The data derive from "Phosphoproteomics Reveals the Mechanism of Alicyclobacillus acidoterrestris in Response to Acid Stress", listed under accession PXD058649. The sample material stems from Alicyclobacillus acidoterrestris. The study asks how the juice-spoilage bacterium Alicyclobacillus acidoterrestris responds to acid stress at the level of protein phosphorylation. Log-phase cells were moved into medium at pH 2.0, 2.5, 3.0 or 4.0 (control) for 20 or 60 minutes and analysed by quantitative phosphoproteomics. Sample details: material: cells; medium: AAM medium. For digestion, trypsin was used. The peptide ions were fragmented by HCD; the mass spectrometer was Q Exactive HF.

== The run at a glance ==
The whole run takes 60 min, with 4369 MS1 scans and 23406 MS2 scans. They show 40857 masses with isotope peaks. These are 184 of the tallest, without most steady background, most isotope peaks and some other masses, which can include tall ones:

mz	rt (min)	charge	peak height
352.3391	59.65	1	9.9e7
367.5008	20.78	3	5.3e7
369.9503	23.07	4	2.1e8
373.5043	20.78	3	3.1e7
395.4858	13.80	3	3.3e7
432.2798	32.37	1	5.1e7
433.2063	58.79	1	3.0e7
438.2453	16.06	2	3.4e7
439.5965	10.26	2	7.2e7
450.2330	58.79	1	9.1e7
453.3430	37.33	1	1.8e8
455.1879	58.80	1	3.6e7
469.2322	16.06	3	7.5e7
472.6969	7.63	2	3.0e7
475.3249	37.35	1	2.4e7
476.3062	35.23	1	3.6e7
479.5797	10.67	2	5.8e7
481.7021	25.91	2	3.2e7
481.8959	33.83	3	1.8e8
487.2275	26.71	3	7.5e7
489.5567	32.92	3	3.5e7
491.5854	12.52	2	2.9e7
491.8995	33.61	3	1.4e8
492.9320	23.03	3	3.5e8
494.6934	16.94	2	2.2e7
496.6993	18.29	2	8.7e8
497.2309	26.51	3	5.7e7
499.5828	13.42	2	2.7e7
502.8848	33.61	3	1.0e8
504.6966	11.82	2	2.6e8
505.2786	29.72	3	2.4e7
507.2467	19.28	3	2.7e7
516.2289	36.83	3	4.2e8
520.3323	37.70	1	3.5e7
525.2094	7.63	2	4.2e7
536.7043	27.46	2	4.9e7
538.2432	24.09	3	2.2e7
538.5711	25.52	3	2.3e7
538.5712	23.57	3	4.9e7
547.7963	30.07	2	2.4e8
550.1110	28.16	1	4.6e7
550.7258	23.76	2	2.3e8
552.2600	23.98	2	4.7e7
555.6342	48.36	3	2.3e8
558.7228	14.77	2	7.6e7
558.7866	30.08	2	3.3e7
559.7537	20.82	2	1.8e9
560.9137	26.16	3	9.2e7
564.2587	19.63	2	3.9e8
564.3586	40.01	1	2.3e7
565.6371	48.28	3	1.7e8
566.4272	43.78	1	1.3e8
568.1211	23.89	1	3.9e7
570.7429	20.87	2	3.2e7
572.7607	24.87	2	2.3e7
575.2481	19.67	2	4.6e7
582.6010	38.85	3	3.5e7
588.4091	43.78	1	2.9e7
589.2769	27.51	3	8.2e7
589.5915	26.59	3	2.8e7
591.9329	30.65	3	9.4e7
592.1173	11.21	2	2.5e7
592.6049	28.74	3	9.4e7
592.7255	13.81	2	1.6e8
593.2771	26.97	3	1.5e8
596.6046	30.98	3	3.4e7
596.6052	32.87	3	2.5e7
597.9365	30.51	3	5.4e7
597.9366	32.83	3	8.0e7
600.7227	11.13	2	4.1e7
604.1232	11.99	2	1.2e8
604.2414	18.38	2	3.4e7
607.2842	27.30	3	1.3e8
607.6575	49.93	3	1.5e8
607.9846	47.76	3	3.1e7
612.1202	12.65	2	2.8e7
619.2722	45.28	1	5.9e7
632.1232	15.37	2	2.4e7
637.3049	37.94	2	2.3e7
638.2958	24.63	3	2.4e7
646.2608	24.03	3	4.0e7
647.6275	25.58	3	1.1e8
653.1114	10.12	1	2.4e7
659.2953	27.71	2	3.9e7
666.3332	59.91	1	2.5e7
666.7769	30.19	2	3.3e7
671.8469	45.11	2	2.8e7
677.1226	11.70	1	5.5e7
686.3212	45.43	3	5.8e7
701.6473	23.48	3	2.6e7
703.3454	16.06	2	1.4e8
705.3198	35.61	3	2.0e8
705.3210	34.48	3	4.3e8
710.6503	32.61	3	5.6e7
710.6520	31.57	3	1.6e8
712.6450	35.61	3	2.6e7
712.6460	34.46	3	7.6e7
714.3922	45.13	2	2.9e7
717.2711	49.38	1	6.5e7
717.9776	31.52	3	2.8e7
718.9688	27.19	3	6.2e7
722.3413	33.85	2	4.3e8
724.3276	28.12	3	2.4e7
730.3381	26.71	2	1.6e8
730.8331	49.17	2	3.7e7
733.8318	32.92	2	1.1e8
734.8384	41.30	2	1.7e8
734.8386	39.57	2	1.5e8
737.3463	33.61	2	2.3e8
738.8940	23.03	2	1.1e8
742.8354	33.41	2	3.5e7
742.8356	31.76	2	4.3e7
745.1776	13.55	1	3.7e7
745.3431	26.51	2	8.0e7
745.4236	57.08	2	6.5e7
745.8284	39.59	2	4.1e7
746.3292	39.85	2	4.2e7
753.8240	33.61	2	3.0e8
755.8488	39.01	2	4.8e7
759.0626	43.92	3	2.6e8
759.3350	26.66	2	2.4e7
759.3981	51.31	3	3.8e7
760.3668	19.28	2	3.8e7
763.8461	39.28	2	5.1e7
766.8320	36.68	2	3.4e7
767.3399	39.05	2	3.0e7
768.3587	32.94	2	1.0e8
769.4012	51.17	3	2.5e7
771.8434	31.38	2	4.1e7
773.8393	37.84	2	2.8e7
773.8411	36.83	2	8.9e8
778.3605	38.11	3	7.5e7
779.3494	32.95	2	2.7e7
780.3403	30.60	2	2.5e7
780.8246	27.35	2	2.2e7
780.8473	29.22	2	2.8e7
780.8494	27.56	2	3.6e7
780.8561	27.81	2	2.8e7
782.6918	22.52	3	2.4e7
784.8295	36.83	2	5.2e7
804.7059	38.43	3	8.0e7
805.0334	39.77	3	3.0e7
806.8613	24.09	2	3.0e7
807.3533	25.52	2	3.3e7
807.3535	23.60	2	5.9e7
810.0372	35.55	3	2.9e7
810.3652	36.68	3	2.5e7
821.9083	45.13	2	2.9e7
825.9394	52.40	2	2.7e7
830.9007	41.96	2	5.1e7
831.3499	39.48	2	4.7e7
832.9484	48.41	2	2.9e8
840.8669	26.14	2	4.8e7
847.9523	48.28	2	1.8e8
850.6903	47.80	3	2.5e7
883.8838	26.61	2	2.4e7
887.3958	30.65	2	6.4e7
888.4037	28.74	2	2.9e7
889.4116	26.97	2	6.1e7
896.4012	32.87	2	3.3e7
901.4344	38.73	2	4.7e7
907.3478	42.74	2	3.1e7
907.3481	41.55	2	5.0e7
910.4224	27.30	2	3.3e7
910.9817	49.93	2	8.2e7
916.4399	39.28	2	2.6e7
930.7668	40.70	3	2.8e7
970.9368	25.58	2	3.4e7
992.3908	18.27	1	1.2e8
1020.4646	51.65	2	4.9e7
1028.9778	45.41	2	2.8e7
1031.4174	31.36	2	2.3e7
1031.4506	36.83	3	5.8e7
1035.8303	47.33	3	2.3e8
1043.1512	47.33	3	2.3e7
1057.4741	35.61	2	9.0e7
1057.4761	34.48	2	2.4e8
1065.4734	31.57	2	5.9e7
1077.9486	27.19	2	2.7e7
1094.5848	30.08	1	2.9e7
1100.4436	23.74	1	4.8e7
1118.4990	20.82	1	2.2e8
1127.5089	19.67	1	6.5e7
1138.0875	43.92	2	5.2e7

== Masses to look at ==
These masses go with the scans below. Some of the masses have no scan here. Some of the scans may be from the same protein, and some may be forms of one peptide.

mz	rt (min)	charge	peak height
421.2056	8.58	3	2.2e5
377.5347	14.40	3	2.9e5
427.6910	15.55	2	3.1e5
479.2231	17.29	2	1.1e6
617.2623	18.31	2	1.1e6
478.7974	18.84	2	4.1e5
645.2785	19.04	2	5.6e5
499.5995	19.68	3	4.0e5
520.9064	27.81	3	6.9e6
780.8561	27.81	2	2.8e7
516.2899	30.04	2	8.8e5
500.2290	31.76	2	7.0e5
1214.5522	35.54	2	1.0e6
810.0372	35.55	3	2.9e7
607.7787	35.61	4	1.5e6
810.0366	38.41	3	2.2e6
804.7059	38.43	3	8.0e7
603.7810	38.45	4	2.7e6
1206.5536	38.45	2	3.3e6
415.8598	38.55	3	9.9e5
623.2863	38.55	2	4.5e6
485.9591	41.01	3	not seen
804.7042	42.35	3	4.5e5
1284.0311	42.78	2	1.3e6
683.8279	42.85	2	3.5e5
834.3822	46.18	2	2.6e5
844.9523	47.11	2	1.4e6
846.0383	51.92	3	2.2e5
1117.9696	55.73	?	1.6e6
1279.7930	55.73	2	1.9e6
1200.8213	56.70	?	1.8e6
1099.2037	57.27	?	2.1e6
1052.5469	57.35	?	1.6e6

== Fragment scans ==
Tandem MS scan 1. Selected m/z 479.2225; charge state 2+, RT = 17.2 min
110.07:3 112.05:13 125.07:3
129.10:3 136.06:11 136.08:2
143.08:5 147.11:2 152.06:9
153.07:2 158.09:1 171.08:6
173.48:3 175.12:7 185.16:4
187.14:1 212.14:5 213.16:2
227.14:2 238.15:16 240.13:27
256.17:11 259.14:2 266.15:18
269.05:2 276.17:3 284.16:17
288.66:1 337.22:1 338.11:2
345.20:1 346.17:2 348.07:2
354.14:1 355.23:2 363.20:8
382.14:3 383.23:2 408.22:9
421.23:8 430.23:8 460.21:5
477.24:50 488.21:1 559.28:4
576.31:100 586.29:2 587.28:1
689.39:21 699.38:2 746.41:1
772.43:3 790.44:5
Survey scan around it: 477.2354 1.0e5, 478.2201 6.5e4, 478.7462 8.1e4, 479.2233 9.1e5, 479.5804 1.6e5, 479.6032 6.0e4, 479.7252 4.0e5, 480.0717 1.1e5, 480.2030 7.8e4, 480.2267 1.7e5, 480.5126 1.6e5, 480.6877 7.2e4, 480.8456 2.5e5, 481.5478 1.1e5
Fragment annotation: 175.12 y(1) +R | 276.17 y(2) +T | 363.20 y(3) +S | 477.24 y(4) +N | 576.31 y(5) +V | 288.66 y(5)^2+ | 689.39 y(6) +L | 345.20 y(6)^2+ | 790.44 y(7) +T | 269.05 b(2) +S[Phospho]T | 382.14 b(3) +L | 158.09 y(1)-NH3 | 259.14 y(2)-NH3 | 346.17 y(3)-NH3 | 460.21 y(4)-NH3 | 559.28 y(5)-NH3 | 772.43 y(7)-H2O | 171.08 b(2)-H3PO4 | 284.16 b(3)-H3PO4 | 383.23 b(4)-H3PO4 | 354.14 a(3) | 430.23 precursor-H3PO4^2+ | 185.16 internal LV-CO | 213.16 internal LV
Proposed sequence: S[Phospho]TLVNSTR
Estimated confidence: strong, 90%
Other candidates: ST[Phospho]LVNSTR - very weak, 5%
These differ only in where the modification sits.
Source protein: histidine kinase (K1I37_03725, T0BUN2)

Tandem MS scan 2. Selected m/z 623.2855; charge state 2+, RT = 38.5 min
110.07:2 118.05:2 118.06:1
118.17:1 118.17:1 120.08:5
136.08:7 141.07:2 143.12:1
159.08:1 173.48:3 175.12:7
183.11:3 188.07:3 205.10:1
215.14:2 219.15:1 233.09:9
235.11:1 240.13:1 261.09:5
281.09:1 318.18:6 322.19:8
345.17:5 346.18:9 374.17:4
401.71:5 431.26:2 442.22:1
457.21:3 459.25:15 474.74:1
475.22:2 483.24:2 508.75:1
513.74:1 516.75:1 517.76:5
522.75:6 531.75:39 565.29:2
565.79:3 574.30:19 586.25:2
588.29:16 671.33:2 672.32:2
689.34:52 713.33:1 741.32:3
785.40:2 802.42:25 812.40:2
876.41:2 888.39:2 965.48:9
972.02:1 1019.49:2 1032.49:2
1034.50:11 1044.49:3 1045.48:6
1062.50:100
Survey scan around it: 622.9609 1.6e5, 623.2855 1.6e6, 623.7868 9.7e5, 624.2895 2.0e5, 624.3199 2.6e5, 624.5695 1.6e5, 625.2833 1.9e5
Fragment annotation: 175.12 y(1) +R | 322.19 y(2) +F | 459.25 y(3) +H | 588.29 y(4) +E | 689.34 y(5) +T | 345.17 y(5)^2+ | 802.42 y(6) +L | 401.71 y(6)^2+ | 965.48 y(7) +Y | 483.24 y(7)^2+ | 281.09 b(2) +IS[Phospho] | 442.22 y(3)-NH3 | 671.33 y(5)-H2O | 785.40 y(6)-NH3 | 1034.50 y(8)-H3PO4 | 517.76 y(8)-H3PO4^2+ | 183.11 b(2)-H3PO4 | 346.18 b(3)-H3PO4 | 574.30 precursor-H3PO4^2+ | 215.14 internal LT | 110.07 immonium H | 120.08 immonium F | 136.08 immonium Y
Proposed sequence: IS[Phospho]YLTEHFR
Estimated confidence: very strong, 99%
Source protein: Small ribosomal subunit protein uS15 (rpsO, T0D922)

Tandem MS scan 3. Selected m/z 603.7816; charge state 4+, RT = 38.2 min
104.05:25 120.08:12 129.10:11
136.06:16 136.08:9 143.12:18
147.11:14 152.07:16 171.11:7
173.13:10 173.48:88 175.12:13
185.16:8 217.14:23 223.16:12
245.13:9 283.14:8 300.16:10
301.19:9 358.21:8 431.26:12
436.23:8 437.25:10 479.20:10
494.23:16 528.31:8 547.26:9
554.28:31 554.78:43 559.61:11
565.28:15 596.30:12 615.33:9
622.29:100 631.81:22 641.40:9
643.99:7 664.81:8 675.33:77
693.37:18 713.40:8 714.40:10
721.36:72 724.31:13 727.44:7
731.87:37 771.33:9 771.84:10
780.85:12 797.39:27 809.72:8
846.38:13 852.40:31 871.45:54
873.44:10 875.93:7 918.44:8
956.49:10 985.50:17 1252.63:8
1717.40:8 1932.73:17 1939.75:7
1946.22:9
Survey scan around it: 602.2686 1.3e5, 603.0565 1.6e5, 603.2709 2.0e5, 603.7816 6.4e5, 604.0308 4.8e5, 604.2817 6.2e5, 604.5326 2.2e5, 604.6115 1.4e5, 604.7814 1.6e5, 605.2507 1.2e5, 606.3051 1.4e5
Fragment annotation: 147.11 y(1) +K | 431.26 y(4) +NGI | 675.33 y(6) +ED | 871.45 y(8) +PV | 436.23 y(8)^2+ | 985.50 y(9) +N | 724.31 y(13)^2+ | 780.85 y(14)^2+ +I | 846.38 y(15)^2+ +M | 494.23 b(5) | 565.28 b(6) +A | 283.14 b(6)^2+ | 622.29 b(7) +G | 721.36 b(8) +V | 852.40 b(9) +M | 771.33 b(15)^2+ | 129.10 y(1)-H2O | 596.30 y(11)-H3PO4^2+ | 631.81 y(12)-H3PO4^2+ | 731.87 y(14)-H3PO4^2+ | 797.39 y(15)-H3PO4^2+ | 547.26 b(6)-H2O | 223.16 a(2) | 693.37 a(8) | 143.12 internal LG-CO | 171.11 internal LG | 217.14 internal MI-CO | 245.13 internal MI | 104.05 immonium M | 771.84 b(15)^2+ M+1
Proposed sequence: HLGADAGVMISAS[Phospho]HNPVEDNGIK
Estimated confidence: strong, 95%
Source protein: Phosphoglucosamine mutase (glmM, T0BYT8)

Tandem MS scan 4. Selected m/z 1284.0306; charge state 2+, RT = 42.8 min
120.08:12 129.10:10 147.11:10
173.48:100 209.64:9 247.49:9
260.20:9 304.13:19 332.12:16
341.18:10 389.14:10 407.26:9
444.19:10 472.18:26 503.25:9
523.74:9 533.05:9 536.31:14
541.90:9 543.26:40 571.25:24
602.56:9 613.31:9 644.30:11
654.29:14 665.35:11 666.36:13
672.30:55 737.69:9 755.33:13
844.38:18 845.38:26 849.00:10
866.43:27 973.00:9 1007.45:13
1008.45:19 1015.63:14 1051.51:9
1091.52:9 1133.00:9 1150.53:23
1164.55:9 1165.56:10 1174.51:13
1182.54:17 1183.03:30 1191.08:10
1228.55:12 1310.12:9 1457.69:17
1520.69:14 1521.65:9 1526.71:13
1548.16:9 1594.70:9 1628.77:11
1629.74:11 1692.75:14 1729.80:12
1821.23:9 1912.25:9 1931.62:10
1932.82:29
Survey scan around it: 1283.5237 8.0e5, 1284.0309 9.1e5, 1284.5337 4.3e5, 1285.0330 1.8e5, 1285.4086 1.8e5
Fragment annotation: nothing assigned
Proposed sequence: no confident match

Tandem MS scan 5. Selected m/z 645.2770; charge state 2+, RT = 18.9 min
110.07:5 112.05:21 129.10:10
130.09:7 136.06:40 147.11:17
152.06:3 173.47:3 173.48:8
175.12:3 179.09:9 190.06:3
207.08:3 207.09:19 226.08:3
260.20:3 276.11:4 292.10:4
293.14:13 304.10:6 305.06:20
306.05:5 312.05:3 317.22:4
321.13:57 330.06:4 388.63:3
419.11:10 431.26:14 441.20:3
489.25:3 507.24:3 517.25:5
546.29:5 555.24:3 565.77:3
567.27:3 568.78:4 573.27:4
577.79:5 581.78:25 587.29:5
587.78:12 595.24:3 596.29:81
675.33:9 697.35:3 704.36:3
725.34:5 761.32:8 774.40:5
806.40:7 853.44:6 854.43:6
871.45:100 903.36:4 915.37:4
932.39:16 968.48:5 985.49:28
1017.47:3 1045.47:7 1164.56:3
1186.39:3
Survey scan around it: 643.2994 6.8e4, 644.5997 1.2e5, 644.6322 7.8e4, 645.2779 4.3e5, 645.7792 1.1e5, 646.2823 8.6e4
Compared with scan 3, the neutral mass is about 1122.56 Da lighter. Recurring here: that scan's y(1), y(4), y(6), y(8) and y(9).
Fragment annotation: 147.11 y(1) +K | 260.20 y(2) +I | 317.22 y(3) +G | 431.26 y(4) +N | 546.29 y(5) +D | 675.33 y(6) +E | 774.40 y(7) +V | 871.45 y(8) +P | 985.49 y(9) +N | 305.06 b(2) +S[Phospho]H | 419.11 b(3) +N | 129.10 y(1)-H2O | 130.09 y(1)-NH3 | 853.44 y(8)-H2O | 854.43 y(8)-NH3 | 207.09 b(2)-H3PO4 | 321.13 b(3)-H3PO4 | 517.25 b(5)-H3PO4 | 761.32 b(7)-H3PO4 | 932.39 b(9)-H3PO4 | 1045.47 b(10)-H3PO4 | 596.29 precursor-H3PO4^2+ | 441.20 internal PVED | 110.07 immonium H
Proposed sequence: S[Phospho]HNPVEDNGIK
Estimated confidence: very strong, 99%
Source protein: Phosphoglucosamine mutase (glmM, T0BYT8)

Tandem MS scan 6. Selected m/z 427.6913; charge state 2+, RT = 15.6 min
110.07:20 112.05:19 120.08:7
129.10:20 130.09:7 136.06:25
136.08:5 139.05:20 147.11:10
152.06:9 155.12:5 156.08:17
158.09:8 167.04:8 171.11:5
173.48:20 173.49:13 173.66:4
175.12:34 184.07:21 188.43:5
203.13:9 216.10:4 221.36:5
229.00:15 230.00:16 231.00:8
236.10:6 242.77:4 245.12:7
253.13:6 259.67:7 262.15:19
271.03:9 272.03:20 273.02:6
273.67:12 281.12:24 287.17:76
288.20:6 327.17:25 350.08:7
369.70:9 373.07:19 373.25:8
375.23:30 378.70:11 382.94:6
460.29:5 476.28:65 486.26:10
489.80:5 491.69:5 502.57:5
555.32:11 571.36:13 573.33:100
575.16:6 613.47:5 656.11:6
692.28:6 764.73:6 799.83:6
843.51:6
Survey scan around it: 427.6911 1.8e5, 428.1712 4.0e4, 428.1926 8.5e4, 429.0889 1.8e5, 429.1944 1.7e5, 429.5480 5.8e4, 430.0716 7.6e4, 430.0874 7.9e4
Fragment annotation: 175.12 y(1) +R | 262.15 y(2) +S | 375.23 y(3) +L | 476.28 y(4) +T | 573.33 y(5) +P | 287.17 y(5)^2+ | 158.09 y(1)-NH3 | 245.12 y(2)-NH3 | 555.32 y(5)-H2O | 184.07 b(2)-H3PO4 | 281.12 b(3)-H3PO4 | 378.70 precursor-H3PO4^2+
Proposed sequence: S[Phospho]NPTLSR
Estimated confidence: strong, 95%
Source protein: Thiamine-phosphate synthase (thiE, T0BKP9)

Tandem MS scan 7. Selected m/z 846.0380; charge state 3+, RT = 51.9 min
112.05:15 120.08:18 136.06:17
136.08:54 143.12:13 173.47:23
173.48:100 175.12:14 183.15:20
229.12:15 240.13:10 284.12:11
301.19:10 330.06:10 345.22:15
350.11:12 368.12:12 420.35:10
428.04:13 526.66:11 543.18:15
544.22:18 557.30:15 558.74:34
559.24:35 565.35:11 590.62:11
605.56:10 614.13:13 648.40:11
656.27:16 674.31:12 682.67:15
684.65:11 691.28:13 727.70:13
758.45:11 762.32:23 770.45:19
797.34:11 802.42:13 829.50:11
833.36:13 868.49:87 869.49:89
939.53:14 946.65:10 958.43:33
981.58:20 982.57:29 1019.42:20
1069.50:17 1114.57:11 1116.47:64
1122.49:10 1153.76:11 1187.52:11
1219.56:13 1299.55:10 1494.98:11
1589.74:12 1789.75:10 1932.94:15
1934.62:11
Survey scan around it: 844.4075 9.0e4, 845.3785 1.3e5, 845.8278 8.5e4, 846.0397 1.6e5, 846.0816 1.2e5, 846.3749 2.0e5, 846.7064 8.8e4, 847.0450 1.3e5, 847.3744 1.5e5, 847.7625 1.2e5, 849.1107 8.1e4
Fragment annotation: 301.19 y(3) +GPK | 544.22 y(4) +Y[Phospho] | 691.28 y(5) +F | 762.32 y(6) +A | 833.36 y(7) +A | 1019.42 y(9) +GE | 1116.47 y(10) +P | 558.74 y(10)^2+ | 1187.52 y(11) +A | 958.43 b(9) | 1789.75 y(16)-NH3 | 543.18 b(5)-NH3 | 656.27 b(6)-NH3 | 284.12 internal PGE | 120.08 immonium F | 136.08 immonium Y | 559.24 y(10)^2+ M+1
Proposed sequence: QAMDNLGLDYVEAPGEAAFY[Phospho]GPK
Estimated confidence: strong, 90%
Source protein: Threonine--tRNA ligase (thrS, T0DP03)

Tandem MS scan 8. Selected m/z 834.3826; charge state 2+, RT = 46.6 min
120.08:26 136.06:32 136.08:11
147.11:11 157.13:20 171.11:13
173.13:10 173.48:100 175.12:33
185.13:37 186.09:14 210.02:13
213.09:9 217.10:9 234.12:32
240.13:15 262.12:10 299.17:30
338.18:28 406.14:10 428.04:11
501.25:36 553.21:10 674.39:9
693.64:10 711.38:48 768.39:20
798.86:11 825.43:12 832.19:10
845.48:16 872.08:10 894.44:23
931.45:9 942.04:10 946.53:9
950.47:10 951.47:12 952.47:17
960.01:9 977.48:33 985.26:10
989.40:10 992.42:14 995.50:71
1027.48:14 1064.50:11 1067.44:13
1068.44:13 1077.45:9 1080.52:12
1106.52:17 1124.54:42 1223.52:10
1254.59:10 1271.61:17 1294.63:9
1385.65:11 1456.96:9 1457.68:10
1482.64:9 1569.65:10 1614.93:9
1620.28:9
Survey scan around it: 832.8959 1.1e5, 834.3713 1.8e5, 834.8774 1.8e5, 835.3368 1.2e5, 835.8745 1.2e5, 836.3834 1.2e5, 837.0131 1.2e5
Fragment annotation: 175.12 y(1) +R | 338.18 y(2) +Y | 501.25 y(3) +Y | 711.38 y(5) +PL | 825.43 y(6) +N | 992.42 y(7) +S[Phospho] | 185.13 b(2) +IA | 299.17 b(3) +N | 894.44 y(7)-H3PO4 | 995.50 y(8)-H3PO4 | 1124.54 y(9)-H3PO4 | 1271.61 y(10)-H3PO4 | 1385.65 y(11)-H3PO4 | 157.13 a(2) | 120.08 immonium F | 136.08 immonium Y
Proposed sequence: IANFETS[Phospho]NPLYYR
Estimated confidence: strong, 90%
Source protein: Probable manganese-dependent inorganic pyrophosphatase (ppaC, T0DN95)

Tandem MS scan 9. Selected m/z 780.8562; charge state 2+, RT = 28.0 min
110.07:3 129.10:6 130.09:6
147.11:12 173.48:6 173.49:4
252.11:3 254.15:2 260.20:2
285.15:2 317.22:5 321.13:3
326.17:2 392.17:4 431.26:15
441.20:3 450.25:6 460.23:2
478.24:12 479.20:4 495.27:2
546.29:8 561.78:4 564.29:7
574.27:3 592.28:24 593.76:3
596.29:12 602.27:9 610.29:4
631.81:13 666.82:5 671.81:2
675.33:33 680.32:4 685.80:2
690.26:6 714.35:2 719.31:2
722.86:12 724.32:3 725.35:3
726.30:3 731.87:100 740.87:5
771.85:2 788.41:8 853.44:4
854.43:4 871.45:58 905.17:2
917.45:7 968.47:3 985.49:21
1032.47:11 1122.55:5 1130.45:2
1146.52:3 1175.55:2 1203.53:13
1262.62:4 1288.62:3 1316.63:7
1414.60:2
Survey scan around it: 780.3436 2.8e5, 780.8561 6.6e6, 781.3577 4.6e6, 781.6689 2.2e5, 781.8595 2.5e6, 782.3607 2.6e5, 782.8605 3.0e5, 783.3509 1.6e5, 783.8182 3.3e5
Relative to scan 5, the neutral mass is about 271.16 Da heavier. Recurring here: scan 5's y(1), y(2), y(3), y(4), y(5), y(6), y(8) and y(9). Shifted by that mass: scan 5's b(3) to 690.26 (b(6) here).
Fragment annotation: 147.11 y(1) +K | 260.20 y(2) +I | 317.22 y(3) +G | 431.26 y(4) +N | 546.29 y(5) +D | 675.33 y(6) +E | 871.45 y(8) +PV | 985.49 y(9) +N | 1122.55 y(10) +H | 561.78 y(10)^2+ | 724.32 y(13)^2+ +SAS[Phospho] | 690.26 b(6) | 1130.45 b(10) | 1414.60 b(13) +NGI | 129.10 y(1)-H2O | 130.09 y(1)-NH3 | 853.44 y(8)-H2O | 854.43 y(8)-NH3 | 968.47 y(9)-NH3 | 596.29 y(11)-H3PO4^2+ | 1262.62 y(12)-H3PO4 | 631.81 y(12)-H3PO4^2+ | 254.15 b(3)-H2O | 478.24 b(5)-H3PO4 | 592.28 b(6)-H3PO4 | 788.41 b(8)-H3PO4 | 917.45 b(9)-H3PO4 | 1032.47 b(10)-H3PO4 | 1146.52 b(11)-H3PO4 | 1203.53 b(12)-H3PO4 | 602.27 b(12)-H3PO4^2+ | 1316.63 b(13)-H3PO4 | 731.87 precursor-H3PO4^2+ | 771.85 precursor-H2O^2+ | 252.11 internal HN | 285.15 internal NGI | 326.17 internal PVE | 441.20 internal PVED | 110.07 immonium H
Proposed sequence: ISAS[Phospho]HNPVEDNGIK
Estimated confidence: very strong, 99%
Source protein: Phosphoglucosamine mutase (glmM, T0BYT8)

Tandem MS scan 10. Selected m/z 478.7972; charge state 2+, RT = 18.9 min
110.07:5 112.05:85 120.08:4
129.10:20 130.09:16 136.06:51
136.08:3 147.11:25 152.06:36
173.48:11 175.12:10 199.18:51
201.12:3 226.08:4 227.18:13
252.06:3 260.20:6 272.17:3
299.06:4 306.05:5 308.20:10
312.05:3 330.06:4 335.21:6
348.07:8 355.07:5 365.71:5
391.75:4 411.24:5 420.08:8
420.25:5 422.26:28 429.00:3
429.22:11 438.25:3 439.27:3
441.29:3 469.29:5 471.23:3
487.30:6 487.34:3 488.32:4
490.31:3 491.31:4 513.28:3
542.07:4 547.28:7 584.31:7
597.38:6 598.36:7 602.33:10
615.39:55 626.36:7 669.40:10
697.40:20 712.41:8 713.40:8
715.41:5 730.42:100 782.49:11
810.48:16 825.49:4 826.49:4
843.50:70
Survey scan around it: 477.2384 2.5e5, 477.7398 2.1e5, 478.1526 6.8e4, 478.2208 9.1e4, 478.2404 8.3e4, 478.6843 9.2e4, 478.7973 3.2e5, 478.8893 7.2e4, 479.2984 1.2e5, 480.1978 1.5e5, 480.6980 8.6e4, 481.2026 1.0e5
Fragment annotation: 147.11 y(1) +K | 260.20 y(2) +I | 487.34 y(4) +RA | 615.39 y(5) +Q | 308.20 y(5)^2+ | 730.42 y(6) +D | 365.71 y(6)^2+ | 843.50 y(7) +L | 422.26 y(7)^2+ | 227.18 b(2) +IL | 626.36 b(5) +DQR | 697.40 b(6) +A | 810.48 b(7) +I | 129.10 y(1)-H2O | 130.09 y(1)-NH3 | 598.36 y(5)-NH3 | 712.41 y(6)-H2O | 713.40 y(6)-NH3 | 825.49 y(7)-H2O | 826.49 y(7)-NH3 | 199.18 a(2) | 669.40 a(6) | 782.49 a(7) | 469.29 internal QRAI | 471.23 internal DQRA | 513.28 internal LDQR
Proposed sequence: ILDQRAIK
Estimated confidence: very strong, 99%
Source protein: Pyruvate dehydrogenase E1 component subunit alpha (pdhA, T0CUH3)

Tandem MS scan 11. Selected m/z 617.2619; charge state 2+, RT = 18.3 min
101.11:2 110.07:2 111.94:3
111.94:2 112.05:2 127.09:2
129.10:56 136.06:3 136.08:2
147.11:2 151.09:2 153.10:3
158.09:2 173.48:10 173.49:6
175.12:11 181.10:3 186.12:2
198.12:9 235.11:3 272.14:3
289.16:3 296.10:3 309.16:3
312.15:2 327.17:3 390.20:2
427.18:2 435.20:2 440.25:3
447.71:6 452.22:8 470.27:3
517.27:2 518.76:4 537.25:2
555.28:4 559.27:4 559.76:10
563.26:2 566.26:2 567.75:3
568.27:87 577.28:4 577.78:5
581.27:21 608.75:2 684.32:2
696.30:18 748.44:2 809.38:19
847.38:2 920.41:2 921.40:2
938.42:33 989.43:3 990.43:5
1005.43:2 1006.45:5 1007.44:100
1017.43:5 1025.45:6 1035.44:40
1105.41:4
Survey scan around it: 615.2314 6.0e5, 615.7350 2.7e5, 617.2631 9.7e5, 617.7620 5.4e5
Fragment annotation: 175.12 y(1) +R | 289.16 y(2) +N | 452.22 y(3) +Y | 581.27 y(4) +E | 696.30 y(5) +D | 809.38 y(6) +L | 938.42 y(7) +E | 1105.41 y(8) +S[Phospho] | 296.10 b(2) +KS[Phospho] | 158.09 y(1)-NH3 | 272.14 y(2)-NH3 | 435.20 y(3)-NH3 | 563.26 y(4)-H2O | 920.41 y(7)-H2O | 921.40 y(7)-NH3 | 1007.44 y(8)-H3PO4 | 198.12 b(2)-H3PO4 | 327.17 b(3)-H3PO4 | 440.25 b(4)-H3PO4 | 555.28 b(5)-H3PO4 | 684.32 b(6)-H3PO4 | 847.38 b(7)-H3PO4 | 101.11 a(1) | 568.27 precursor-H3PO4^2+ | 608.75 precursor-NH3^2+ | 136.08 immonium Y
Proposed sequence: KS[Phospho]ELDEYNR
Estimated confidence: very strong, 99%
Source protein: Threonine--tRNA ligase (thrS, T0DP03)

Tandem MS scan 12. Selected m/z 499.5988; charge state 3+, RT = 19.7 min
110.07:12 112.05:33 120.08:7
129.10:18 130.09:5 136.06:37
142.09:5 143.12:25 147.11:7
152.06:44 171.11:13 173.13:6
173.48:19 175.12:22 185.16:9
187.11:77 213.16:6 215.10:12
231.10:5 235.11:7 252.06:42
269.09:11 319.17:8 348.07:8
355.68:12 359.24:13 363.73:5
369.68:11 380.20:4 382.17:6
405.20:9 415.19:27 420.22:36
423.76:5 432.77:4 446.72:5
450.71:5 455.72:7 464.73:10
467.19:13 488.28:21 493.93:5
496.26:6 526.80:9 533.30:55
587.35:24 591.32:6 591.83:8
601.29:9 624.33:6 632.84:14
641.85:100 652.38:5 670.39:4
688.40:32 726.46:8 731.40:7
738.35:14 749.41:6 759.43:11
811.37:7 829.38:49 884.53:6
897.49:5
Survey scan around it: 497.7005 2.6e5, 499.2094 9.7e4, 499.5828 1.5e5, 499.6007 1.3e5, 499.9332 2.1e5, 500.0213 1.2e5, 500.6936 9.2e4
Fragment annotation: 175.12 y(1) +R | 359.24 y(3) +AI | 488.28 y(4) +E | 587.35 y(5) +V | 688.40 y(6) +T | 759.43 y(7) +A | 526.80 y(9)^2+ +RH | 591.32 y(10)^2+ +E | 641.85 y(11)^2+ +T | 215.10 b(2) +DV | 601.29 b(5) +TER | 738.35 b(6) +H | 369.68 b(6)^2+ | 405.20 b(7)^2+ +A | 455.72 b(8)^2+ +T | 670.39 y(6)-H2O | 632.84 y(11)-H2O^2+ | 446.72 b(8)-H2O^2+ | 187.11 a(2) | 231.10 internal TE | 110.07 immonium H | 591.83 y(10)^2+ M+1
Proposed sequence: DVTERHATVEAIR
Estimated confidence: very strong, 99%
Source protein: histidine kinase (K1I37_03725, T0BUN2)

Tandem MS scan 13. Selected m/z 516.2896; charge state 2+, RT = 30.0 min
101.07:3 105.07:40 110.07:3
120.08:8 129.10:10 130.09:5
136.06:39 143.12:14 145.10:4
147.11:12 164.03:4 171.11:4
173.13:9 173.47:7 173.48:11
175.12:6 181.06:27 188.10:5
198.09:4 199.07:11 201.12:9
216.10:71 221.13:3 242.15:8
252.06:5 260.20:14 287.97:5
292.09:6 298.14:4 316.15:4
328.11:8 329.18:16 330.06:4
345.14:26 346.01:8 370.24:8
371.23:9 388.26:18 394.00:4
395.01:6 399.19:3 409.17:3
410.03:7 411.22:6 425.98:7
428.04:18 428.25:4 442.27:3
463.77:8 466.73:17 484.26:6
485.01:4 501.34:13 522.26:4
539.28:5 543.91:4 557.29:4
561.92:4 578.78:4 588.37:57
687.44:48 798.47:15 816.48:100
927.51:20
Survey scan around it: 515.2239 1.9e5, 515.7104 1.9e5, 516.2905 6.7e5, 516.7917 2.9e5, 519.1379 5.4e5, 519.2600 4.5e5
Fragment annotation: 147.11 y(1) +K | 260.20 y(2) +L | 388.26 y(3) +Q | 501.34 y(4) +I | 588.37 y(5) +S | 687.44 y(6) +V | 816.48 y(7) +E | 216.10 b(2) +SQ | 345.14 b(3) +E | 129.10 y(1)-H2O | 130.09 y(1)-NH3 | 370.24 y(3)-H2O | 371.23 y(3)-NH3 | 798.47 y(7)-H2O | 927.51 y(8)-NH3 | 463.77 y(8)-H2O^2+ | 198.09 b(2)-H2O | 199.07 b(2)-NH3 | 328.11 b(3)-NH3 | 188.10 a(2) | 173.13 internal SI-CO | 201.12 internal SI | 242.15 internal IQ | 298.14 internal EVS-H2O | 316.15 internal EVS | 329.18 internal SIQ | 428.25 internal VSIQ | 442.27 internal SIQL | 101.07 immonium Q
Proposed sequence: SQEVSIQLK
Estimated confidence: very strong, 99%
Source protein: Threonine--tRNA ligase (thrS, T0DP03)

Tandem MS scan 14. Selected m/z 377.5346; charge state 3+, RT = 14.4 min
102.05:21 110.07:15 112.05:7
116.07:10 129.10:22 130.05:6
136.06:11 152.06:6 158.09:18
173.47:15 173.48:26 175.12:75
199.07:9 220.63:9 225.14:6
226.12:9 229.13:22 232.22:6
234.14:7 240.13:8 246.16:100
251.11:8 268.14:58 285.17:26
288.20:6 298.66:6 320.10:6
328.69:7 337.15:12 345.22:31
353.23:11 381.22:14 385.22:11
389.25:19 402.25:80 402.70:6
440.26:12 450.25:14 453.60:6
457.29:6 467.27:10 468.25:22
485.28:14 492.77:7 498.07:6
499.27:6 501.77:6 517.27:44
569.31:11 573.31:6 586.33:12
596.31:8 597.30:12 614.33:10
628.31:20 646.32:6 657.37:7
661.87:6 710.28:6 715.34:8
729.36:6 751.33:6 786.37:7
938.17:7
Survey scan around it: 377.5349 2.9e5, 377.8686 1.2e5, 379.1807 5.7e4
Fragment annotation: 175.12 y(1) +R | 246.16 y(2) +A | 345.22 y(3) +V | 402.25 y(4) +G | 517.27 y(5) +D | 646.32 y(6) +E | 501.77 y(9)^2+ +RIS | 285.17 b(2) +QR | 485.28 b(4) +IS | 614.33 b(5) +E | 729.36 b(6) +D | 786.37 b(7) +G | 158.09 y(1)-NH3 | 229.13 y(2)-NH3 | 385.22 y(4)-NH3 | 499.27 y(5)-H2O | 628.31 y(6)-H2O | 715.34 y(7)-H2O | 492.77 y(9)-H2O^2+ | 268.14 b(2)-NH3 | 381.22 b(3)-NH3 | 467.27 b(4)-H2O | 468.25 b(4)-NH3 | 234.14 b(4)-H2O^2+ | 596.31 b(5)-H2O | 597.30 b(5)-NH3 | 298.66 b(5)-H2O^2+ | 457.29 a(4) | 586.33 a(5) | 102.05 immonium E
Proposed sequence: QRISEDGVAR
Estimated confidence: very strong, 99%
Source protein: Pantothenate synthetase (panC, T0BMG0)

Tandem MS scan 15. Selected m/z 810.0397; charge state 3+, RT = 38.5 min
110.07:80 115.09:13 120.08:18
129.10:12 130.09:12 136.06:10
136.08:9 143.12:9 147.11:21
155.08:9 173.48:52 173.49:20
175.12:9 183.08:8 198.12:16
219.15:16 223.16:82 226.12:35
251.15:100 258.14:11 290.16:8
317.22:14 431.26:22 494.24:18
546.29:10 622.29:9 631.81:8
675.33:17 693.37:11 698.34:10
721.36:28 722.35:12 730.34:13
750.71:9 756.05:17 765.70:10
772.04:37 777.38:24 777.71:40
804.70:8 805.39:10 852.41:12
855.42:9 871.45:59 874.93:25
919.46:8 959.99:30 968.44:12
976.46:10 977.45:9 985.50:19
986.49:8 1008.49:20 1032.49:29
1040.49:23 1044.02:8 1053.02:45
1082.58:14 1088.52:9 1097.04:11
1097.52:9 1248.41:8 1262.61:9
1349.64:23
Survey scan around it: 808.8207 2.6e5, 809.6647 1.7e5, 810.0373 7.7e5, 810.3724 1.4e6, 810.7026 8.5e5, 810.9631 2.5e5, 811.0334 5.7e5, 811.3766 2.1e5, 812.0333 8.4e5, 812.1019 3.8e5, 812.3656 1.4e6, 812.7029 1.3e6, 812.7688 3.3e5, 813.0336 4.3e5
Relative to scan 3, this peptide measures about 16.00 Da heavier. The peaks in common include that scan's b(5), b(7), b(8), y(1), y(4), y(6), y(8) and y(9).
Fragment annotation: 147.11 y(1) +K | 317.22 y(3) +GI | 431.26 y(4) +N | 546.29 y(5) +D | 675.33 y(6) +E | 871.45 y(8) +PV | 985.50 y(9) +N | 251.15 b(2) +HL | 494.24 b(5) +GAD | 622.29 b(7) +AG | 721.36 b(8) +V | 129.10 y(1)-H2O | 130.09 y(1)-NH3 | 1262.61 y(12)-H3PO4 | 631.81 y(12)-H3PO4^2+ | 1349.64 y(13)-H3PO4 | 805.39 y(15)-H3PO4^2+ | 976.46 y(19)-H3PO4^2+ | 1040.49 y(21)-H3PO4^2+ | 1097.04 y(22)-H3PO4^2+ | 290.16 b(3)-H2O | 730.34 b(15)-H3PO4^2+ | 223.16 a(2) | 693.37 a(8) | 777.38 precursor-H3PO4^3+ | 110.07 immonium H | 777.71 precursor-H3PO4^3+ M+1
Proposed sequence: HLGADAGVM[Oxidation]ISAS[Phospho]HNPVEDNGIK
Estimated confidence: strong, 95%
Source protein: Phosphoglucosamine mutase (glmM, T0BYT8)

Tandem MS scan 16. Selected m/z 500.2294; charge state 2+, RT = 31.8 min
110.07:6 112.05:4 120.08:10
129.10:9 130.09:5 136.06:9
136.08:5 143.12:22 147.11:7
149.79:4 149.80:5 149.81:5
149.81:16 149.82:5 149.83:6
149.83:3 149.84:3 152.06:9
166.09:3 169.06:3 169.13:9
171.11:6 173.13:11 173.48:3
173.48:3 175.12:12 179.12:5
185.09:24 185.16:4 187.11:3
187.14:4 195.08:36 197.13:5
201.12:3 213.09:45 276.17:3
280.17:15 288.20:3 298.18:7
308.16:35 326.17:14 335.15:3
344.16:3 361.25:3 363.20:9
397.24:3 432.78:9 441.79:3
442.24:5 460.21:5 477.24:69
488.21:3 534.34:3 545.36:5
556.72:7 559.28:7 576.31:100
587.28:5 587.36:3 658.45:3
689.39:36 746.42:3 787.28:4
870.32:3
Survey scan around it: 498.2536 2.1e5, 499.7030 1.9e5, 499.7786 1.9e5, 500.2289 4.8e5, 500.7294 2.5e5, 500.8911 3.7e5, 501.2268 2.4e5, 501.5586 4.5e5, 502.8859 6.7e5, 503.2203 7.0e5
Relative to scan 1, this peptide measures about 42.01 Da heavier. The peaks in common include that scan's y(1), y(2), y(3), y(4), y(5) and y(6).
Fragment annotation: 175.12 y(1) +R | 276.17 y(2) +T | 363.20 y(3) +S | 477.24 y(4) +N | 576.31 y(5) +V | 689.39 y(6) +L | 460.21 y(4)-NH3 | 559.28 y(5)-NH3 | 213.09 b(2)-H3PO4 | 326.17 b(3)-H3PO4
Proposed sequence: [Acetyl]-S[Phospho]TLVNSTR
Estimated confidence: moderate, 70%
Other candidates: [Acetyl]-ST[Phospho]LVNSTR - very weak, 25%
These differ only in where the modification sits.
Source protein: histidine kinase (K1I37_03725, T0BUN2)

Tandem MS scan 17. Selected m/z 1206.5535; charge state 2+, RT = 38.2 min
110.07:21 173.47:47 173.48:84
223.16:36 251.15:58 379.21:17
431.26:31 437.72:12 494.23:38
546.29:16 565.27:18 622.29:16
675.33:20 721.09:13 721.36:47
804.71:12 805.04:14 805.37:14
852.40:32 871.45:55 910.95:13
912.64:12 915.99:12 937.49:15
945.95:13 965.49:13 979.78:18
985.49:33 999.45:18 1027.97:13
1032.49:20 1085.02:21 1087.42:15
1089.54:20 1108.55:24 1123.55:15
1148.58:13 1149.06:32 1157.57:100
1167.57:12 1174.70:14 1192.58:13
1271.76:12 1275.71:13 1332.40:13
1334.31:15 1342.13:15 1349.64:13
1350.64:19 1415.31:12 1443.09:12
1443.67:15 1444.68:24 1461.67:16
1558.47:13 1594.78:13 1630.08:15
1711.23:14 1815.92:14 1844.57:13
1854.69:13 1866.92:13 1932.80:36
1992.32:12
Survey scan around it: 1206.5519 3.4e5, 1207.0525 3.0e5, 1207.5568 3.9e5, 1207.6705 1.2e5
Same neutral mass as scan 3, at another charge and at about the same time. The peaks in common include that scan's b(6), b(7), b(8), b(9), y(4), y(6), y(8) and y(9).
Fragment annotation: 431.26 y(4) | 546.29 y(5) +D | 675.33 y(6) +E | 871.45 y(8) +PV | 985.49 y(9) +N | 251.15 b(2) +HL | 379.21 b(4) +GA | 494.23 b(5) +D | 565.27 b(6) +A | 622.29 b(7) +G | 721.36 b(8) +V | 852.40 b(9) +M | 965.49 b(10) +I | 1123.55 b(12) +SA | 1349.64 y(13)-H3PO4 | 910.95 y(18)-H3PO4^2+ | 1032.49 y(21)-H3PO4^2+ | 1192.58 b(13)-H3PO4 | 1443.67 b(15)-H3PO4 | 999.45 b(20)-H3PO4^2+ | 1027.97 b(21)-H3PO4^2+ | 223.16 a(2) | 937.49 a(10) | 1157.57 precursor-H3PO4^2+ | 110.07 immonium H | 1350.64 y(13)-H3PO4 M+1 | 1444.68 b(15)-H3PO4 M+1
Proposed sequence: HLGADAGVMISAS[Phospho]HNPVEDNGIK
Estimated confidence: strong, 95%
Source protein: Phosphoglucosamine mutase (glmM, T0BYT8)

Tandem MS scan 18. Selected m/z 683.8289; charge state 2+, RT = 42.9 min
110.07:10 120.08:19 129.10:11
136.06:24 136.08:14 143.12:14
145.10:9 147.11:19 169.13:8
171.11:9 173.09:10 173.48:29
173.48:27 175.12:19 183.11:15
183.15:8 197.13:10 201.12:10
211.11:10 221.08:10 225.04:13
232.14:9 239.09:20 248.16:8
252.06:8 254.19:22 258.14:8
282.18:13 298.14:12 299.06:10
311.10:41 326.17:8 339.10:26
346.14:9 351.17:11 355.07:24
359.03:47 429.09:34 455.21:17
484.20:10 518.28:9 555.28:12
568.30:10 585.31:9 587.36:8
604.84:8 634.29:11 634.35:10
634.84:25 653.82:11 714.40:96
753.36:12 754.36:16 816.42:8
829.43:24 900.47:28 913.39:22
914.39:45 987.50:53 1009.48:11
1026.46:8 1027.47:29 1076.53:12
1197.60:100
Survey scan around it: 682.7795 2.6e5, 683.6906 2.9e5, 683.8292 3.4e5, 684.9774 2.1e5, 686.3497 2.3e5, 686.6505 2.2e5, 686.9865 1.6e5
Fragment annotation: 147.11 y(1) +K | 518.28 y(4) +EEI | 714.40 y(6) +PV | 829.43 y(7) +D | 900.47 y(8) +A | 987.50 y(9) +S | 634.29 y(11)^2+ +S[Phospho]L | 129.10 y(1)-H2O | 585.31 y(11)-H3PO4^2+ | 282.18 b(3)-H3PO4 | 555.28 b(6)-H3PO4 | 1009.48 b(10)-H3PO4 | 634.84 precursor-H3PO4^2+ | 326.17 internal PVE | 455.21 internal PVEE | 568.30 internal PVEEI
Proposed sequence: VS[Phospho]LSADPVEEIK
Estimated confidence: very strong, 99%
Source protein: 4-hydroxy-3-methylbut-2-en-1-yl diphosphate synthase (flavodoxin) (ispG, T0BS43)

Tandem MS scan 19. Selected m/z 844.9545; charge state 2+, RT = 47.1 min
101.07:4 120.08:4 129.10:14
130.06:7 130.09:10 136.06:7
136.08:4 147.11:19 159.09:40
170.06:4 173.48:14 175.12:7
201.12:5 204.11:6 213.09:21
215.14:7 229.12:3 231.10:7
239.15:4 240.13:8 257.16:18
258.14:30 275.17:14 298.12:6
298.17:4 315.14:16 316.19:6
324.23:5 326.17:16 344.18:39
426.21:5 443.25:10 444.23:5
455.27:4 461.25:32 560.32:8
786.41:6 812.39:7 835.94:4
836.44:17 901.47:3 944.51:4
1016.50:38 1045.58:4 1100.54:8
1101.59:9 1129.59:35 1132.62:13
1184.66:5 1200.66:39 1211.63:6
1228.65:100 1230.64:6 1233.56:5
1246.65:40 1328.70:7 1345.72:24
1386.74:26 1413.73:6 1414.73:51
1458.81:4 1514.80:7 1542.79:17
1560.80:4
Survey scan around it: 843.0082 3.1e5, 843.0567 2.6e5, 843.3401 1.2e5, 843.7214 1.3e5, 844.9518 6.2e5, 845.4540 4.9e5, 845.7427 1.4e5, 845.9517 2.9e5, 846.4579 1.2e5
Fragment annotation: 147.11 y(1) +K | 275.17 y(2) +Q | 461.25 y(3) +W | 560.32 y(4) +V | 1045.58 y(8) | 1132.62 y(9) +S | 1246.65 y(10) +N | 1345.72 y(11) +V | 1458.81 y(12) +L | 231.10 b(2) +[Acetyl]-ST | 344.18 b(3) +L | 443.25 b(4) +V | 901.47 b(8) | 1016.50 b(9) +D | 1129.59 b(10) +I | 1228.65 b(11) +V | 1414.73 b(12) +W | 1542.79 b(13) +Q | 129.10 y(1)-H2O | 130.09 y(1)-NH3 | 257.16 y(2)-H2O | 258.14 y(2)-NH3 | 444.23 y(3)-NH3 | 1328.70 y(11)-NH3 | 213.09 b(2)-H2O | 326.17 b(3)-H2O | 1211.63 b(11)-NH3 | 316.19 a(3) | 1101.59 a(10) | 1200.66 a(11) | 1386.74 a(12) | 1514.80 a(13) | 835.94 precursor-H2O^2+ | 836.44 precursor-NH3^2+ | 201.12 internal DI-CO | 215.14 internal TL | 229.12 internal DI | 315.14 internal WQ | 101.07 immonium Q | 159.09 immonium W
Proposed sequence: [Acetyl]-STLVNSTRDIVWQK
Estimated confidence: very strong, 99%
Source protein: histidine kinase (K1I37_03725, T0BUN2)

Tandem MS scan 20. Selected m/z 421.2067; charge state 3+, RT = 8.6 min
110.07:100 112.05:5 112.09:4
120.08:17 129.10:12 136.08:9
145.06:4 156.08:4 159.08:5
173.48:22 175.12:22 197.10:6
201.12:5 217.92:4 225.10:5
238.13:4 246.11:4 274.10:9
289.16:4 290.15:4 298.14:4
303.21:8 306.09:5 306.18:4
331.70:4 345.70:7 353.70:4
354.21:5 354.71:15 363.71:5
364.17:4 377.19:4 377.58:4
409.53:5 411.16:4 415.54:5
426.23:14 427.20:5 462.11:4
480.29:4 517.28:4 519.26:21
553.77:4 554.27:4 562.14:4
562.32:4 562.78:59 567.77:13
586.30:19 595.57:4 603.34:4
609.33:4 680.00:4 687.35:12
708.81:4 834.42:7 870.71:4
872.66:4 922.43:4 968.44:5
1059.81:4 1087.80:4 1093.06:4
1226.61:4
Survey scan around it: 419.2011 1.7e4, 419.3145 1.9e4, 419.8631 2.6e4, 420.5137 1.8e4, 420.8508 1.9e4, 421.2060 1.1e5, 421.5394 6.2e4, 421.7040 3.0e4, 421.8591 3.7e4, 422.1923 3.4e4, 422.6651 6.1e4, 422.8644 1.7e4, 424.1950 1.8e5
Fragment annotation: 175.12 y(1) +R | 289.16 y(2) +N | 603.34 y(5) +GTR | 426.23 y(7)^2+ +FT | 519.26 y(9)^2+ +GE | 562.78 y(10)^2+ +S | 225.10 b(2) +HS | 411.16 b(4) +GE | 586.30 y(5)-NH3 | 687.35 y(6)-NH3 | 834.42 y(7)-NH3 | 553.77 y(10)-H2O^2+ | 197.10 a(2) | 145.06 internal SG | 159.08 internal TG | 274.10 internal SGE | 110.07 immonium H | 112.09 immonium R-NH3 | 120.08 immonium F | 554.27 y(10)-H2O^2+ M+1
Proposed sequence: HSGEFTGTRNR
Estimated confidence: very strong, 99%
Source protein: IS110 family transposase (K1I37_11645, A0A9E6ZPN4)

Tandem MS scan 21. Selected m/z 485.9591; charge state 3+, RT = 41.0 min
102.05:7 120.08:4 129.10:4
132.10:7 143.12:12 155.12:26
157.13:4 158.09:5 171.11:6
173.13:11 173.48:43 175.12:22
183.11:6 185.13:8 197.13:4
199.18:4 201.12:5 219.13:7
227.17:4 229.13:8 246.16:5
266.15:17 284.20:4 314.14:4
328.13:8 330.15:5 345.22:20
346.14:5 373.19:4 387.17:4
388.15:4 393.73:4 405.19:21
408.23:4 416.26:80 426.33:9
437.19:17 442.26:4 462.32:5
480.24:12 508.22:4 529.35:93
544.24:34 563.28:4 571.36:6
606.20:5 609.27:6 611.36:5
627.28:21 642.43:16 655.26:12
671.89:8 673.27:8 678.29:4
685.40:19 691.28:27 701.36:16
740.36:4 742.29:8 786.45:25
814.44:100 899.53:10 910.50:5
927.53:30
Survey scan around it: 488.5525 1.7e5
Fragment annotation: 175.12 y(1) +R | 246.16 y(2) +A | 345.22 y(3) +V | 416.26 y(4) +A | 529.35 y(5) +L | 642.43 y(6) +L | 671.89 y(12)^2+ | 201.12 b(2) +IS | 571.36 b(5) +RIT | 685.40 b(6) +N | 814.44 b(7) +E | 927.53 b(8) +L | 158.09 y(1)-NH3 | 229.13 y(2)-NH3 | 183.11 b(2)-H2O | 910.50 b(8)-NH3 | 173.13 a(2) | 786.45 a(7) | 899.53 a(8) | 143.12 internal AV-CO | 157.13 internal LA-CO | 171.11 internal AV | 185.13 internal LA | 199.18 internal LL-CO | 227.17 internal LL | 284.20 internal LAV | 102.05 immonium E
Proposed sequence: ISRITNELLAVAR
Estimated confidence: very strong, 99%
Source protein: histidine kinase (K1I37_03725, T0BUN2)

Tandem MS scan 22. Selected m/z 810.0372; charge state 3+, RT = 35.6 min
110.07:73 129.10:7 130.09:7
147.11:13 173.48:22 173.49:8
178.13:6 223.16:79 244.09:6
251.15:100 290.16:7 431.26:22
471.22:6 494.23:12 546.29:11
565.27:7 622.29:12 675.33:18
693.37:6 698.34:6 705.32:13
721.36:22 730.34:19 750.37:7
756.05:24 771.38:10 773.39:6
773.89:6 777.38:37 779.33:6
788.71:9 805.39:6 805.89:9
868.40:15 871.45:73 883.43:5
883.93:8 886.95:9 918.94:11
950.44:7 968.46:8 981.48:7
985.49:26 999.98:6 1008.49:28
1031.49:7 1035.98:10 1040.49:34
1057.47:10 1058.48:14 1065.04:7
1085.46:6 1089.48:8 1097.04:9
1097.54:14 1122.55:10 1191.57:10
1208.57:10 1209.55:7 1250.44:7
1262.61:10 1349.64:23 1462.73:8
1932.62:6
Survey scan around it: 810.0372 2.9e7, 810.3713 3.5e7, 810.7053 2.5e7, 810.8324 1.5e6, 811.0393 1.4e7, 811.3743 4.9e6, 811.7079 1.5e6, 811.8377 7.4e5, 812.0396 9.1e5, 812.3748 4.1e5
The same precursor as scan 15, but 3 min earlier. The peaks in common include that scan's b(7), b(8), y(1), y(4), y(5), y(6), y(8) and y(9).
Fragment annotation: 147.11 y(1) +K | 431.26 y(4) +NGI | 546.29 y(5) +D | 675.33 y(6) +E | 871.45 y(8) +PV | 985.49 y(9) +N | 1122.55 y(10) +H | 1089.48 y(21)^2+ | 251.15 b(2) +HL | 494.23 b(5) +GAD | 565.27 b(6) +A | 622.29 b(7) +G | 721.36 b(8) +V | 868.40 b(9) +M[Oxidation] | 981.48 b(10) +I | 779.33 b(15)^2+ | 129.10 y(1)-H2O | 130.09 y(1)-NH3 | 968.46 y(9)-NH3 | 1191.57 y(11)-H3PO4 | 1262.61 y(12)-H3PO4 | 1349.64 y(13)-H3PO4 | 1462.73 y(14)-H3PO4 | 805.39 y(15)-H3PO4^2+ | 883.43 y(17)-H3PO4^2+ | 918.94 y(18)-H3PO4^2+ | 1040.49 y(21)-H3PO4^2+ | 1097.04 y(22)-H3PO4^2+ | 290.16 b(3)-H2O | 1208.57 b(13)-H3PO4 | 730.34 b(15)-H3PO4^2+ | 950.44 b(19)-H3PO4^2+ | 1035.98 b(21)-H3PO4^2+ | 223.16 a(2) | 693.37 a(8) | 777.38 precursor-H3PO4^3+ | 788.71 precursor-CH4SO^3+ | 244.09 internal GAD | 110.07 immonium H | 805.89 y(15)-H3PO4^2+ M+1 | 883.93 y(17)-H3PO4^2+ M+1 | 1097.54 y(22)-H3PO4^2+ M+1
Proposed sequence: HLGADAGVM[Oxidation]ISAS[Phospho]HNPVEDNGIK
Estimated confidence: strong, 85%
Other candidates: HLGADAGVM[Oxidation]IS[Phospho]ASHNPVEDNGIK - very weak, 10%
These differ only in where the modification sits.
Source protein: Phosphoglucosamine mutase (glmM, T0BYT8)

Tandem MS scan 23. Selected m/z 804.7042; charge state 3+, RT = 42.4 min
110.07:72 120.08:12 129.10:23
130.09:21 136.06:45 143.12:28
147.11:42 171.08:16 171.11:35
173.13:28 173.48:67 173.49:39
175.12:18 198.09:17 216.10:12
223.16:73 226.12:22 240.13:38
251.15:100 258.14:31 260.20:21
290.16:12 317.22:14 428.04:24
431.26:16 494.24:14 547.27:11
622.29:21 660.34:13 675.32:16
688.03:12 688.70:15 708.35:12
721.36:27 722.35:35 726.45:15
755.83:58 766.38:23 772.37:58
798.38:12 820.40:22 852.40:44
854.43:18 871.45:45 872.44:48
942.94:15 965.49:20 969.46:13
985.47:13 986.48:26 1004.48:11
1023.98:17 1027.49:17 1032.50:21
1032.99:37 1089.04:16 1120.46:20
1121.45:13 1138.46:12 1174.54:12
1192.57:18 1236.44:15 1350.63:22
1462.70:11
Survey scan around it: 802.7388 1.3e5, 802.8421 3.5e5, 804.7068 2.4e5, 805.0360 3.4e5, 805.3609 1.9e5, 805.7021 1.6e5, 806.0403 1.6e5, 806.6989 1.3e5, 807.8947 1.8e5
Fragment annotation: 147.11 y(1) +K | 260.20 y(2) +I | 317.22 y(3) +G | 431.26 y(4) +N | 675.32 y(6) +ED | 871.45 y(8) +PV | 251.15 b(2) +HL | 494.24 b(5) +GAD | 622.29 b(7) +AG | 721.36 b(8) +V | 852.40 b(9) +M | 965.49 b(10) +I | 129.10 y(1)-H2O | 130.09 y(1)-NH3 | 854.43 y(8)-NH3 | 1032.50 y(21)-H3PO4^2+ | 1089.04 y(22)-H3PO4^2+ | 290.16 b(3)-H2O | 1192.57 b(13)-H3PO4 | 722.35 b(15)-H3PO4^2+ | 820.40 b(17)-H3PO4^2+ | 223.16 a(2) | 143.12 internal LG-CO | 171.11 internal LG | 110.07 immonium H | 1032.99 y(21)-H3PO4^2+ M+1
Proposed sequence: HLGADAGVMISAS[Phospho]HNPVEDNGIK
Estimated confidence: weak, 50%
Other candidates: HLGADAGVMIS[Phospho]ASHNPVEDNGIK - weak, 50%
These differ only in where the modification sits.
Source protein: Phosphoglucosamine mutase (glmM, T0BYT8)

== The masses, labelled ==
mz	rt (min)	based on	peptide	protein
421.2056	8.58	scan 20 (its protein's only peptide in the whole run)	HSGEFTGTRNR	IS110 family transposase (A0A9E6ZPN4) (rests on one peptide)
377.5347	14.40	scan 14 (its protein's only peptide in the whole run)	QRISEDGVAR	panC (rests on one peptide)
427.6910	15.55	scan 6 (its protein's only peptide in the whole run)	S[Phospho]NPTLSR	thiE (rests on one peptide)
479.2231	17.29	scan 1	S[Phospho]TLVNSTR (site uncertain)	histidine kinase (T0BUN2)
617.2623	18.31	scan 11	KS[Phospho]ELDEYNR	thrS
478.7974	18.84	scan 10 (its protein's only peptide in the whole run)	ILDQRAIK	pdhA (rests on one peptide)
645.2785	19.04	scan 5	S[Phospho]HNPVEDNGIK	glmM
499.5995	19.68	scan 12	DVTERHATVEAIR	histidine kinase (T0BUN2)
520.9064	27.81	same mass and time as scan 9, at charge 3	ISAS[Phospho]HNPVEDNGIK	glmM
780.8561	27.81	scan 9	ISAS[Phospho]HNPVEDNGIK	glmM
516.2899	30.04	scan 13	SQEVSIQLK	thrS
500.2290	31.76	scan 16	[Acetyl]-S[Phospho]TLVNSTR (site uncertain)	histidine kinase (T0BUN2)
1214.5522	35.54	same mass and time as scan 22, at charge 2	HLGADAGVM[Oxidation]ISAS[Phospho]HNPVEDNGIK (site uncertain)	glmM
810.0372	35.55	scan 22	HLGADAGVM[Oxidation]ISAS[Phospho]HNPVEDNGIK (site uncertain)	glmM
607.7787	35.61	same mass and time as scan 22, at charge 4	HLGADAGVM[Oxidation]ISAS[Phospho]HNPVEDNGIK (site uncertain)	glmM
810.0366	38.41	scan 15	HLGADAGVM[Oxidation]ISAS[Phospho]HNPVEDNGIK	glmM
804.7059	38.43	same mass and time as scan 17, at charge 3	HLGADAGVMISAS[Phospho]HNPVEDNGIK	glmM
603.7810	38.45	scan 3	HLGADAGVMISAS[Phospho]HNPVEDNGIK	glmM
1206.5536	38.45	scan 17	HLGADAGVMISAS[Phospho]HNPVEDNGIK	glmM
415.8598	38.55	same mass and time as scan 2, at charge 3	IS[Phospho]YLTEHFR	rpsO
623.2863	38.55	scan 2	IS[Phospho]YLTEHFR	rpsO
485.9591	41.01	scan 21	ISRITNELLAVAR	histidine kinase (T0BUN2)
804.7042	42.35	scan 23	HLGADAGVMISAS[Phospho]HNPVEDNGIK (site uncertain)	glmM
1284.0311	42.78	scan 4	no label	-
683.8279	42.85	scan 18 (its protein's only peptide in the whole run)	VS[Phospho]LSADPVEEIK	ispG (rests on one peptide)
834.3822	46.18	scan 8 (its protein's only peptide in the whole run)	IANFETS[Phospho]NPLYYR	ppaC (rests on one peptide)
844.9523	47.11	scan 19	[Acetyl]-STLVNSTRDIVWQK	histidine kinase (T0BUN2)
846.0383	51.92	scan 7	QAMDNLGLDYVEAPGEAAFY[Phospho]GPK	thrS
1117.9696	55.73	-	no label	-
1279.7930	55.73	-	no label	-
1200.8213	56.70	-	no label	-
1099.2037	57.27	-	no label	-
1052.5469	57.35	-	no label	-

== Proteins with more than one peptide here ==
- Scans 1, 12, 16, 19 and 21: 4 peptides of histidine kinase (K1I37_03725, T0BUN2). These scans cover residues 2-15, 247-259 and 444-456 of its 613 residues.
- Scans 3, 5, 9, 15, 17, 22 and 23: 3 peptides of Phosphoglucosamine mutase (glmM, T0BYT8). These scans cover residues 88-110 of its 447 residues.
- Scans 7, 11 and 13: 3 peptides of Threonine--tRNA ligase (thrS, T0DP03). These scans cover residues 2-10, 227-235 and 450-472 of its 648 residues.